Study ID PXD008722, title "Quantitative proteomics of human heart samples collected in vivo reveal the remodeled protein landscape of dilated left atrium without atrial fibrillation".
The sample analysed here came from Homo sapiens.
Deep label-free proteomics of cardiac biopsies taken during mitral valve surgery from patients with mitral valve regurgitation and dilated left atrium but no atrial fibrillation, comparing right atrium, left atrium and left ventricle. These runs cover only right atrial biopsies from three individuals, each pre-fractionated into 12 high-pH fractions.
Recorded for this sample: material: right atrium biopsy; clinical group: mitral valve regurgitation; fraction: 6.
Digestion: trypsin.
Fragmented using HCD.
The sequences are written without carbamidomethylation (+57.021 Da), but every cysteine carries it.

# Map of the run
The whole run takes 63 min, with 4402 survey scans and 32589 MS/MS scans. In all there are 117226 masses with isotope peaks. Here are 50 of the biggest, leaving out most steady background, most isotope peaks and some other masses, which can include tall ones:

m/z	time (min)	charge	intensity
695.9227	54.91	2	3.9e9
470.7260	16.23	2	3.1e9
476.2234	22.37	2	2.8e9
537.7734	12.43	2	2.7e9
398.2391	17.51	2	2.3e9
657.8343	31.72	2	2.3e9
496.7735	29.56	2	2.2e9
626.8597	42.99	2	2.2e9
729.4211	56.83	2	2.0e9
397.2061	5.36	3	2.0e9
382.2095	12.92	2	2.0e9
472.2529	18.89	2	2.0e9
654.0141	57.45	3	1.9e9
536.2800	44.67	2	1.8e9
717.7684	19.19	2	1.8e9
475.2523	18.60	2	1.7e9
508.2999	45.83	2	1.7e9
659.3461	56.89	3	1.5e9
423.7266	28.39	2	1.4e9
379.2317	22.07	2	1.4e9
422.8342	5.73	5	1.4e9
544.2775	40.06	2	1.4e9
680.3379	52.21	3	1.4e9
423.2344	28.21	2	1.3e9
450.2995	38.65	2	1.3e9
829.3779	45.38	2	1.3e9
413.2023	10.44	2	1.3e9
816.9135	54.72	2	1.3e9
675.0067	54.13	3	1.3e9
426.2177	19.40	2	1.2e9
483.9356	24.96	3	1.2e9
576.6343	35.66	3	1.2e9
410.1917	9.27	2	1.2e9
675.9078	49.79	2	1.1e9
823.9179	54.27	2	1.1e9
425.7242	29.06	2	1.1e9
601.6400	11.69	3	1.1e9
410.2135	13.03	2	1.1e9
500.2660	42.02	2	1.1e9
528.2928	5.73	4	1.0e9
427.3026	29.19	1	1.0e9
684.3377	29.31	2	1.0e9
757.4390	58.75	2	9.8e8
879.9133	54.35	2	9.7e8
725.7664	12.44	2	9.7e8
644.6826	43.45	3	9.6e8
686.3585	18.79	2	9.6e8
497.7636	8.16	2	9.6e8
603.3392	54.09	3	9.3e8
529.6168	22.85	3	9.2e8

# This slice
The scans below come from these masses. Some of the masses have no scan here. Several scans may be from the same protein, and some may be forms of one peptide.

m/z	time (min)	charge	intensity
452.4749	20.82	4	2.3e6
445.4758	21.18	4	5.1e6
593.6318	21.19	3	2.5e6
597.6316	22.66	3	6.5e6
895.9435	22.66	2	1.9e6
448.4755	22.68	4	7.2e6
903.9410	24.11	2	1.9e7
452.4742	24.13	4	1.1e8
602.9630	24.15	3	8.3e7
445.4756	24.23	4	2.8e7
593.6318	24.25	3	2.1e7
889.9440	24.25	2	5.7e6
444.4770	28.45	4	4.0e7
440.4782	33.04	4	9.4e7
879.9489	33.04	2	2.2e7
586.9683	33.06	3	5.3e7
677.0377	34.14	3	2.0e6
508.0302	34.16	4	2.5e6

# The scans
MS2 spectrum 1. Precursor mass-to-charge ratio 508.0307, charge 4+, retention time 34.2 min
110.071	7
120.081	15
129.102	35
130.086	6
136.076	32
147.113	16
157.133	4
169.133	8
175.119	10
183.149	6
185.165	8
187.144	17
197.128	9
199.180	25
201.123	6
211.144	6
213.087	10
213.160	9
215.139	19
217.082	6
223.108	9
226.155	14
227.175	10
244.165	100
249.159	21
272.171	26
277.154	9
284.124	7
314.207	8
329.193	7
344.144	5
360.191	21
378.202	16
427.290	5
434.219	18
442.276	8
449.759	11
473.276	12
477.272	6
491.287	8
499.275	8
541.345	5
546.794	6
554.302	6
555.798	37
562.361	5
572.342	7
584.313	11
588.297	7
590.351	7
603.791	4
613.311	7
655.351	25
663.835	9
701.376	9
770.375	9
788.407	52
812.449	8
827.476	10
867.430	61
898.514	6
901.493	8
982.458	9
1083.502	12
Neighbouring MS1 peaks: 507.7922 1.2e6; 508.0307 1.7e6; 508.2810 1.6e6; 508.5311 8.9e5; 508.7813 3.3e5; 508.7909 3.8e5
Rank 1: LYTLVLTDPDAPSRKDPK
Certainty: very strong, 99%
Source protein: Phosphatidylethanolamine-binding protein 1 (PEBP1, P30086)
Fragment assignments: 129.102 [y1-H2O], 130.086 [y1-NH3], 136.076 [immonium Y], 147.113 [y1], 226.155 [y2-H2O], 244.165 [y2], 249.159 [a2], 277.154 [b2], 284.124 [int PDA], 360.191 [b3-H2O], 378.202 [b3], 427.290 [int TLVL], 449.759 [y8++], 473.276 [b4-H2O], 477.272 [int YTLV], 491.287 [b4], 546.794 [y10-H2O++], 555.798 [y10++], 562.361 [a5], 572.342 [b5-H2O], 584.313 [int PSRKD], 590.351 [b5], 613.311 [y11++], 663.835 [y12++], 827.476 [y7], 898.514 [y8]
Looks chimeric with: LLSCVLGPR, charge 2, m/z 507.79; its peaks: 175.119 [y1], 227.175 [b2], 272.171 [y2], 314.207 [b3], 329.193 [y3], 442.276 [y4], 541.345 [y5], 701.376 [y6], 788.407 [y7], 901.493 [y8]

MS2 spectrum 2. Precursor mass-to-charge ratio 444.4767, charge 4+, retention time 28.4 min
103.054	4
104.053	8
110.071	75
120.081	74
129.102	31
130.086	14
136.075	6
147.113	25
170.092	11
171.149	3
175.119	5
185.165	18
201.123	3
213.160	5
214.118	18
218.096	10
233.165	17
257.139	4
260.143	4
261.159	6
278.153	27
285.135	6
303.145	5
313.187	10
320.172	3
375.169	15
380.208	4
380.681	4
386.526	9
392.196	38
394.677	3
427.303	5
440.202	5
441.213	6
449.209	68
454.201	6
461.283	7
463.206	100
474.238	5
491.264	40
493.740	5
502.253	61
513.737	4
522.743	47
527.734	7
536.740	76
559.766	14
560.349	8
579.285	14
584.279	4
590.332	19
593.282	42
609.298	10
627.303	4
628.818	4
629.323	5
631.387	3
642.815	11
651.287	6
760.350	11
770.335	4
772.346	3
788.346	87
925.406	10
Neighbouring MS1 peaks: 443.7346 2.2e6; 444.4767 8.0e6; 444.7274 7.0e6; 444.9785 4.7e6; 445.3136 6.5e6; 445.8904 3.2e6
Rank 1: YREW[+15.9949]HHFLVVNMK
Certainty: moderate, 75%
Source protein: Phosphatidylethanolamine-binding protein 1 (PEBP1, P30086), if the peptide is right
Fragment assignments: 104.053 [immonium M], 110.071 [immonium H], 120.081 [immonium F], 129.102 [y1-H2O], 130.086 [y1-NH3], 136.075 [immonium Y], 147.113 [y1], 185.165 [int LV-CO], 213.160 [int LV], 214.118 [int VN], 233.165 [int FL-CO], 257.139 [int HF-CO], 260.143 [y2-H2O], 261.159 [int FL], 278.153 [y2], 285.135 [int HF], 303.145 [b2-NH3], 313.187 [int VVN], 320.172 [b2], 375.169 [y3-NH3], 392.196 [y3], 394.677 [b5++], 449.209 [b3], 454.201 [b6-H2O++], 463.206 [b6++], 474.238 [y4-NH3], 491.264 [y4], 527.734 [b7-H2O++], 536.740 [b7++], 584.279 [b8-H2O++], 590.332 [y5], 593.282 [b8++], 642.815 [b9++], 651.287 [b4], 760.350 [a5], 770.335 [b5-H2O], 788.346 [b5], 925.406 [b6]

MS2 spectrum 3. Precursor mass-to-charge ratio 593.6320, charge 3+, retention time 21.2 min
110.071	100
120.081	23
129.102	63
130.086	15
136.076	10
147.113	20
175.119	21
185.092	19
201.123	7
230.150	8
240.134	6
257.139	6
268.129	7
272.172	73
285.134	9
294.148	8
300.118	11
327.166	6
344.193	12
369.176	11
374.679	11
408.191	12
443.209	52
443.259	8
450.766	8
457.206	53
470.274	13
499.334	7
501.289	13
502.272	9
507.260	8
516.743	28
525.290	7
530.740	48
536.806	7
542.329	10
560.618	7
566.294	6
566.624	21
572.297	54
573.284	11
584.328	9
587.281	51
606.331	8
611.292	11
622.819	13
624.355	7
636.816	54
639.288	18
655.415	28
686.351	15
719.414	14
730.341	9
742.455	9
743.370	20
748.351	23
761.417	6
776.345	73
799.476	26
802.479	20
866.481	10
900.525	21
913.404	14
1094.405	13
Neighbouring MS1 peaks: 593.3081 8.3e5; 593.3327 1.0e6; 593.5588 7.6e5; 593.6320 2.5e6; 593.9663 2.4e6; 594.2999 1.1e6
Rank 1: YREW[+3.9949]HHFLVVNM[+15.9949]K
Certainty: strong, 85%
Source protein: Phosphatidylethanolamine-binding protein 1 (PEBP1, P30086)
Fragment assignments: 110.071 [immonium H], 120.081 [immonium F], 129.102 [y1-H2O], 130.086 [y1-NH3], 136.076 [immonium Y], 147.113 [y1], 230.150 [y2-CH4SO], 257.139 [int HF-CO], 285.134 [int HF], 294.148 [y2], 344.193 [y3-CH4SO], 408.191 [y3], 443.259 [y4-CH4SO], 457.206 [b6++], 470.274 [y8-CH4SO++], 502.272 [y8++], 507.260 [y4], 530.740 [b7++], 542.329 [y5-CH4SO], 572.297 [prec-CH4SO+++], 587.281 [b8++], 606.331 [y5], 611.292 [a4], 636.816 [b9++], 639.288 [b4], 655.415 [y6-CH4SO], 686.351 [b10++], 719.414 [y6], 743.370 [b11++], 748.351 [a5], 776.345 [b5], 802.479 [y7-CH4SO], 866.481 [y7], 913.404 [b6]

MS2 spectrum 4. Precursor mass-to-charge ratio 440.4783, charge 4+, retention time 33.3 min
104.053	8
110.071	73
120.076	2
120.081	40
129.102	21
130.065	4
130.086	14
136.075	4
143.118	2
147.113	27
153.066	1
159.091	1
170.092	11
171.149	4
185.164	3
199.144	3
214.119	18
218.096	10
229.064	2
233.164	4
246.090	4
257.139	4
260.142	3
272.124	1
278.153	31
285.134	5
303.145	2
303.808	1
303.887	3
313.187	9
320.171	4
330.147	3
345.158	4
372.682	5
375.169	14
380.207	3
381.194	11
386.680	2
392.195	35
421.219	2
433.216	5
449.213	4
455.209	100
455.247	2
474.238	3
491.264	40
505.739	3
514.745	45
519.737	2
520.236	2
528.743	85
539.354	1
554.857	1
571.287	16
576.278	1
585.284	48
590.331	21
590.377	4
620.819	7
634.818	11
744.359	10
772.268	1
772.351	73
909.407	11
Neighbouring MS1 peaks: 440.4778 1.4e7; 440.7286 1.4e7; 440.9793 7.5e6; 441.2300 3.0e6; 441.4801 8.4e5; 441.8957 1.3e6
Rank 1: YREWHHFLVVNMK
Certainty: very strong, 99%
Source protein: Phosphatidylethanolamine-binding protein 1 (PEBP1, P30086)
Fragment assignments: 104.053 [immonium M], 110.071 [immonium H], 120.081 [immonium F], 129.102 [y1-H2O], 130.086 [y1-NH3], 136.075 [immonium Y], 147.113 [y1], 159.091 [immonium W], 171.149 [int VV-CO], 199.144 [int VV], 214.119 [int VN], 218.096 [int NM-CO], 246.090 [int NM], 257.139 [int HF-CO], 260.142 [y2-H2O], 278.153 [y2], 285.134 [int HF], 303.145 [b2-NH3], 303.808 [b6+++], 313.187 [int VVN], 320.171 [b2], 345.158 [int VNM], 375.169 [y3-NH3], 386.680 [b5++], 392.195 [y3], 421.219 [a3], 449.213 [b3], 455.209 [b6++], 474.238 [y4-NH3], 491.264 [y4], 519.737 [b7-H2O++], 520.236 [b7-H2O++ iso1], 528.743 [b7++], 576.278 [b8-H2O++], 585.284 [b8++], 590.331 [y5], 634.818 [b9++], 744.359 [a5], 772.351 [b5], 909.407 [b6]

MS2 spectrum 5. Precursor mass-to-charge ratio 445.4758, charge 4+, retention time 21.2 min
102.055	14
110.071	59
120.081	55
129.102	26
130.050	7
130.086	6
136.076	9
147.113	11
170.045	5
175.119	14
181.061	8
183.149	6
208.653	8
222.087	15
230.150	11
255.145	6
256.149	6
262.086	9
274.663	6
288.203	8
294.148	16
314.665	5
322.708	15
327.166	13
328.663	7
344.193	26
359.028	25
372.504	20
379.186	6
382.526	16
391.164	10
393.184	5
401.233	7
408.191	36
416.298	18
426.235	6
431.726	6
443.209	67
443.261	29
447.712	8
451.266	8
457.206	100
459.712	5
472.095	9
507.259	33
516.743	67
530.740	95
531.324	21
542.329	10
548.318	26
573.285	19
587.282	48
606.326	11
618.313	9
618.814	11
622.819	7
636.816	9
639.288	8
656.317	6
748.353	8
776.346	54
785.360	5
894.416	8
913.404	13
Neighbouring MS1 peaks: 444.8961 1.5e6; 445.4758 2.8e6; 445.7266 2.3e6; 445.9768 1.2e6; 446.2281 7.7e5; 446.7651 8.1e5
Same neutral mass as scan 3, in a different charge state and at about the same time. The peaks in common include scan 3's b7++, b8++, b9++, y1, y2, y3, y4 and y5.
Rank 1: YREW[+3.9949]HHFLVVNM[+15.9949]K
Certainty: strong, 85%
Source protein: Phosphatidylethanolamine-binding protein 1 (PEBP1, P30086)
Fragment assignments: 102.055 [immonium E], 110.071 [immonium H], 120.081 [immonium F], 129.102 [y1-H2O], 130.086 [y1-NH3], 136.076 [immonium Y], 147.113 [y1], 230.150 [y2-CH4SO], 262.086 [int NM[+15.9949]], 294.148 [y2], 344.193 [y3-CH4SO], 391.164 [y3-NH3], 408.191 [y3], 443.261 [y4-CH4SO], 457.206 [b6++], 507.259 [y4], 530.740 [b7++], 542.329 [y5-CH4SO], 587.282 [b8++], 606.326 [y5], 636.816 [b9++], 639.288 [b4], 748.353 [a5], 776.346 [b5], 913.404 [b6]

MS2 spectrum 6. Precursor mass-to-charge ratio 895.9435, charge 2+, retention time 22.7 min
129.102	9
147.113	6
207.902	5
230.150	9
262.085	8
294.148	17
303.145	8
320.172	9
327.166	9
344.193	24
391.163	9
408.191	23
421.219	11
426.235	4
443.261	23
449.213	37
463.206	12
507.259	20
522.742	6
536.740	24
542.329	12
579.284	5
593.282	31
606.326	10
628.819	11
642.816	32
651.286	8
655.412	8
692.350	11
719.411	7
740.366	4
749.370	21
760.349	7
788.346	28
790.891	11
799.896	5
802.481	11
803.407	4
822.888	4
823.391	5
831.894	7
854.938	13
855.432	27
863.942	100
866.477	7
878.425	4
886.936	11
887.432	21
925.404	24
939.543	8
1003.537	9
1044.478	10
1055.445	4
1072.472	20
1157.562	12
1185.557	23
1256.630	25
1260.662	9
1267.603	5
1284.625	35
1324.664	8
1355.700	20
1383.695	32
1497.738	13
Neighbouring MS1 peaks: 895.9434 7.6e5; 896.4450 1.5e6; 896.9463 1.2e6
Compared with scan 3, this peptide measures about 12.00 Da heavier. Shared peaks include that scan's y1, y2, y3, y4, y5, y6 and y7. Shifted by that mass, divided by the ion's charge: scan 3's b4 to 651.286, b5 to 788.346, b6 to 925.404, b6++ to 463.206, b7++ to 536.740.
Rank 1: YREW[+15.9949]HHFLVVNM[+15.9949]K
Certainty: moderate, 75%
Source protein: Phosphatidylethanolamine-binding protein 1 (PEBP1, P30086), if the peptide is right
Fragment assignments: 129.102 [y1-H2O], 147.113 [y1], 230.150 [y2-CH4SO], 262.085 [int NM[+15.9949]], 294.148 [y2], 303.145 [b2-NH3], 320.172 [b2], 344.193 [y3-CH4SO], 391.163 [y3-NH3], 408.191 [y3], 421.219 [a3], 443.261 [y4-CH4SO], 449.213 [b3], 463.206 [b6++], 507.259 [y4], 536.740 [b7++], 542.329 [y5-CH4SO], 593.282 [b8++], 606.326 [y5], 642.816 [b9++], 651.286 [b4], 655.412 [y6-CH4SO], 692.350 [b10++], 719.411 [y6], 740.366 [b11-H2O++], 749.370 [b11++], 760.349 [a5], 788.346 [b5], 802.481 [y7-CH4SO], 822.888 [b12++], 823.391 [b12++ iso1], 863.942 [prec-CH4SO++], 866.477 [y7], 886.936 [prec-H2O++], 887.432 [prec-NH3++], 925.404 [b6], 939.543 [y8-CH4SO], 1003.537 [y8], 1044.478 [a7], 1055.445 [b7-NH3], 1072.472 [b7], 1157.562 [a8], 1185.557 [b8], 1256.630 [a9], 1267.603 [b9-NH3], 1284.625 [b9], 1355.700 [a10], 1383.695 [b10], 1497.738 [b11]

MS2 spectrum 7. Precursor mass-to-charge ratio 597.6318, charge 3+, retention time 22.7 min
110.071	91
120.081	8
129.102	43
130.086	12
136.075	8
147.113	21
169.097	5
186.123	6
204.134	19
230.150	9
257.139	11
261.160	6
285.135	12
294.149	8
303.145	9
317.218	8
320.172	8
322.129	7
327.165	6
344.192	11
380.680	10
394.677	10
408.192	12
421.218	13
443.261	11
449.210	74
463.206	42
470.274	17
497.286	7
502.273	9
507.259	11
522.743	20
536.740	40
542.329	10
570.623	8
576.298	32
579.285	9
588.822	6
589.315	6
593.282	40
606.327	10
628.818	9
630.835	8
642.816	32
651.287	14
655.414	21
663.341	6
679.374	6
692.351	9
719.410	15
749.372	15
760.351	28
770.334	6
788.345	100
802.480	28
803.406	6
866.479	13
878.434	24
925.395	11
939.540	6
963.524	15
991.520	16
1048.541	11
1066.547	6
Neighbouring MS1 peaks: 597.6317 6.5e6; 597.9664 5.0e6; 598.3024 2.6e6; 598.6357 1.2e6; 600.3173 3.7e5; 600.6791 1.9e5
Relative to scan 3, the neutral mass is about 12.00 Da heavier. Recurring here: scan 3's y1, y2, y3, y4, y5, y6, y7 and y8++. Moved by the same mass, divided by the ion's charge: that scan's b4 to 651.287, b5 to 788.345, b6++ to 463.206, b7++ to 536.740, b8++ to 593.282.
Rank 1: YREW[+15.9949]HHFLVVNM[+15.9949]K
Certainty: strong, 90%
Source protein: Phosphatidylethanolamine-binding protein 1 (PEBP1, P30086)
Fragment assignments: 110.071 [immonium H], 120.081 [immonium F], 129.102 [y1-H2O], 130.086 [y1-NH3], 136.075 [immonium Y], 147.113 [y1], 230.150 [y2-CH4SO], 257.139 [int HF-CO], 261.160 [int FL], 285.135 [int HF], 294.149 [y2], 303.145 [b2-NH3], 320.172 [b2], 344.192 [y3-CH4SO], 394.677 [b5++], 408.192 [y3], 421.218 [a3], 443.261 [y4-CH4SO], 449.210 [b3], 463.206 [b6++], 470.274 [y8-CH4SO++], 497.286 [int HFLV], 502.273 [y8++], 507.259 [y4], 536.740 [b7++], 542.329 [y5-CH4SO], 576.298 [prec-CH4SO+++], 593.282 [b8++], 606.327 [y5], 642.816 [b9++], 651.287 [b4], 655.414 [y6-CH4SO], 692.351 [b10++], 719.410 [y6], 749.372 [b11++], 760.351 [a5], 770.334 [b5-H2O], 788.345 [b5], 802.480 [y7-CH4SO], 866.479 [y7], 939.540 [y8-CH4SO]

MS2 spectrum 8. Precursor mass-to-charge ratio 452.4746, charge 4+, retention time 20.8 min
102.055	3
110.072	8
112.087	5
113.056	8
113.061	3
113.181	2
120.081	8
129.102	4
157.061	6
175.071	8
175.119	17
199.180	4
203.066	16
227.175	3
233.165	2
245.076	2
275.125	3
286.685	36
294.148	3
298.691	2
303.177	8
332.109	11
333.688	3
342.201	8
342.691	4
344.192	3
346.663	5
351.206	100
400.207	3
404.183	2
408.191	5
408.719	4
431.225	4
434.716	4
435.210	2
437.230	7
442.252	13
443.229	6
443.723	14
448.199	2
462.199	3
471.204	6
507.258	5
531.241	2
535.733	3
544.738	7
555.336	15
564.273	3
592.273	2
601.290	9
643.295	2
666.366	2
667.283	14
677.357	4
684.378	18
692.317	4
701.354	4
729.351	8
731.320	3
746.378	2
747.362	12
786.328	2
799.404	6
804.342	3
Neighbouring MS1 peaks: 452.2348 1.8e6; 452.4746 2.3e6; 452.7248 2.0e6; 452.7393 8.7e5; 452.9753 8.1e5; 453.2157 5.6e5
Against scan 7, this peptide measures about 16.00 Da heavier. The peaks in common include scan 7's y2, y3 and y4. Shifted by that mass, divided by the ion's charge: that scan's b4 to 667.283, b5 to 804.342, b6++ to 471.204, b7++ to 544.738.
Rank 1: YREW[+31.9898]HHFLVVNM[+15.9949]K
Certainty: moderate, 70%
Source protein: Phosphatidylethanolamine-binding protein 1 (PEBP1, P30086), if the peptide is right
Fragment assignments: 102.055 [immonium E], 110.072 [immonium H], 112.087 [immonium R-NH3], 120.081 [immonium F], 129.102 [y1-H2O], 294.148 [y2], 344.192 [y3-CH4SO], 408.191 [y3], 462.199 [b6-H2O++], 471.204 [b6++], 507.258 [y4], 535.733 [b7-H2O++], 544.738 [b7++], 592.273 [b8-H2O++], 667.283 [b4], 786.328 [b5-H2O], 804.342 [b5]

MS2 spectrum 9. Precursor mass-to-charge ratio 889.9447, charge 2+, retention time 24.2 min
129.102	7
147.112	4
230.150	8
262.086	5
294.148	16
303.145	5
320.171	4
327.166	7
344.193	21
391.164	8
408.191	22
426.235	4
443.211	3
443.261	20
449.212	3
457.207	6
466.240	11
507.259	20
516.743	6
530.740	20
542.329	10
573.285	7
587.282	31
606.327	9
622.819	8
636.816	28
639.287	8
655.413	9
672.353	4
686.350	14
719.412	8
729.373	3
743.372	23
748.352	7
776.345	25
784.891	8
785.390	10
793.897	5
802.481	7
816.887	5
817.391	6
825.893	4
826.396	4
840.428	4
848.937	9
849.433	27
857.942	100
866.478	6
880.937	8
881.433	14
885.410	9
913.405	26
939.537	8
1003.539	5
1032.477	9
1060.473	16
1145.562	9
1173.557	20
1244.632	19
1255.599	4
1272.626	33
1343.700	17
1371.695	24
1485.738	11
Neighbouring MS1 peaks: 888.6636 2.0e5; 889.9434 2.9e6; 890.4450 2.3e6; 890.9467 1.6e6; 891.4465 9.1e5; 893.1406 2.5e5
The same neutral mass as scan 3, at another charge, but 3 min later. Recurring here: that scan's b11++, y1, y2, y3, y4, y5, y6 and y7.
Rank 1: YREW[+3.9949]HHFLVVNM[+15.9949]K
Certainty: strong, 90%
Source protein: Phosphatidylethanolamine-binding protein 1 (PEBP1, P30086)
Fragment assignments: 129.102 [y1-H2O], 147.112 [y1], 230.150 [y2-CH4SO], 262.086 [int NM[+15.9949]], 294.148 [y2], 303.145 [b2-NH3], 320.171 [b2], 344.193 [y3-CH4SO], 391.164 [y3-NH3], 408.191 [y3], 443.261 [y4-CH4SO], 449.212 [b3], 457.207 [b6++], 507.259 [y4], 530.740 [b7++], 542.329 [y5-CH4SO], 587.282 [b8++], 606.327 [y5], 636.816 [b9++], 639.287 [b4], 655.413 [y6-CH4SO], 686.350 [b10++], 719.412 [y6], 743.372 [b11++], 748.352 [a5], 776.345 [b5], 802.481 [y7-CH4SO], 816.887 [b12++], 817.391 [b12++ iso1], 857.942 [prec-CH4SO++], 866.478 [y7], 880.937 [prec-H2O++], 881.433 [prec-NH3++], 885.410 [a6], 913.405 [b6], 939.537 [y8-CH4SO], 1003.539 [y8], 1032.477 [a7], 1060.473 [b7], 1145.562 [a8], 1173.557 [b8], 1244.632 [a9], 1255.599 [b9-NH3], 1272.626 [b9], 1343.700 [a10], 1371.695 [b10], 1485.738 [b11]

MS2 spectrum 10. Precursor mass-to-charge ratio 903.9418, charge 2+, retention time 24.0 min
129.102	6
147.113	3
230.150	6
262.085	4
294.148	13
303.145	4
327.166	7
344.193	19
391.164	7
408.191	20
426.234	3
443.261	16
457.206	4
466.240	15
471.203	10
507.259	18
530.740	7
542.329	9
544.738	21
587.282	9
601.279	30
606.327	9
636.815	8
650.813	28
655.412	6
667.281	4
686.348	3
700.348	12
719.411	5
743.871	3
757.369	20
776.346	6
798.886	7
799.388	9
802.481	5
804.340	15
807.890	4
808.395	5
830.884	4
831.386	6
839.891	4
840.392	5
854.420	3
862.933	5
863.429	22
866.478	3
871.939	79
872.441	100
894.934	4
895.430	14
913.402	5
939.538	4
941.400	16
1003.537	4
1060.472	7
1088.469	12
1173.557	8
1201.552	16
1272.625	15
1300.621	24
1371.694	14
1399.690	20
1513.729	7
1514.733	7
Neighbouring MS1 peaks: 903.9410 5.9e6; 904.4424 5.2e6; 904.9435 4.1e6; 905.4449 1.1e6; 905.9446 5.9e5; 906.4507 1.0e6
Relative to scan 7, this peptide measures about 16.00 Da heavier. Shared peaks include scan 7's y1, y2, y3, y4, y5, y6 and y7. Shifted by that mass, divided by the ion's charge: that scan's b4 to 667.281, b5 to 804.340, b6++ to 471.203, b7++ to 544.738, b8++ to 601.279.
Rank 1: YREW[+31.9898]HHFLVVNM[+15.9949]K
Certainty: strong, 85%
Source protein: Phosphatidylethanolamine-binding protein 1 (PEBP1, P30086)
Fragment assignments: 129.102 [y1-H2O], 147.113 [y1], 230.150 [y2-CH4SO], 262.085 [int NM[+15.9949]], 294.148 [y2], 303.145 [b2-NH3], 344.193 [y3-CH4SO], 391.164 [y3-NH3], 408.191 [y3], 443.261 [y4-CH4SO], 471.203 [b6++], 507.259 [y4], 542.329 [y5-CH4SO], 544.738 [b7++], 601.279 [b8++], 606.327 [y5], 650.813 [b9++], 655.412 [y6-CH4SO], 667.281 [b4], 700.348 [b10++], 719.411 [y6], 757.369 [b11++], 776.346 [a5], 802.481 [y7-CH4SO], 804.340 [b5], 830.884 [b12++], 831.386 [b12++ iso1], 866.478 [y7], 871.939 [prec-CH4SO++], 872.441 [prec-CH4SO++ iso1], 894.934 [prec-H2O++], 895.430 [prec-NH3++], 913.402 [a6], 939.538 [y8-CH4SO], 941.400 [b6], 1003.537 [y8], 1060.472 [a7], 1088.469 [b7], 1173.557 [a8], 1201.552 [b8], 1272.625 [a9], 1300.621 [b9], 1371.694 [a10], 1399.690 [b10], 1513.729 [b11], 1514.733 [b11 iso1]

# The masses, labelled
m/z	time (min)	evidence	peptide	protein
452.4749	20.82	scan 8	YREW[+31.9898]HHFLVVNM[+15.9949]K (uncertain)	PEBP1, if the peptide is right
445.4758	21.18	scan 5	YREW[+3.9949]HHFLVVNM[+15.9949]K	PEBP1
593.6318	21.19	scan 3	YREW[+3.9949]HHFLVVNM[+15.9949]K	PEBP1
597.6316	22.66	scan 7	YREW[+15.9949]HHFLVVNM[+15.9949]K	PEBP1
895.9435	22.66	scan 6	YREW[+15.9949]HHFLVVNM[+15.9949]K (uncertain)	PEBP1, if the peptide is right
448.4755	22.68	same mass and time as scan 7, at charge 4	YREW[+15.9949]HHFLVVNM[+15.9949]K	PEBP1
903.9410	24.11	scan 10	YREW[+31.9898]HHFLVVNM[+15.9949]K	PEBP1
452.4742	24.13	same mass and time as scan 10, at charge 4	YREW[+31.9898]HHFLVVNM[+15.9949]K	PEBP1
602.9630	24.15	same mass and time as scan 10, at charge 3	YREW[+31.9898]HHFLVVNM[+15.9949]K	PEBP1
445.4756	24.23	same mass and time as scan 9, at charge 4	YREW[+3.9949]HHFLVVNM[+15.9949]K	PEBP1
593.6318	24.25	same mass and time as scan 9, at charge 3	YREW[+3.9949]HHFLVVNM[+15.9949]K	PEBP1
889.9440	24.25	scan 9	YREW[+3.9949]HHFLVVNM[+15.9949]K	PEBP1
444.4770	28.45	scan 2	YREW[+15.9949]HHFLVVNMK (uncertain)	PEBP1, if the peptide is right
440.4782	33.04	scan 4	YREWHHFLVVNMK	PEBP1
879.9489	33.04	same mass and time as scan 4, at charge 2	YREWHHFLVVNMK	PEBP1
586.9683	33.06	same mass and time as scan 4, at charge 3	YREWHHFLVVNMK	PEBP1
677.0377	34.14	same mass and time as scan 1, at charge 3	LYTLVLTDPDAPSRKDPK	PEBP1
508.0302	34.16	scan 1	LYTLVLTDPDAPSRKDPK	PEBP1

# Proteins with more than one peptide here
- Scans 1, 3, 4, 5, 7, 9 and 10: 2 peptides of Phosphatidylethanolamine-binding protein 1 (PEBP1, P30086). These scans cover residues 63-93 of its 187 residues. Scans 2, 6 and 8 may belong here too.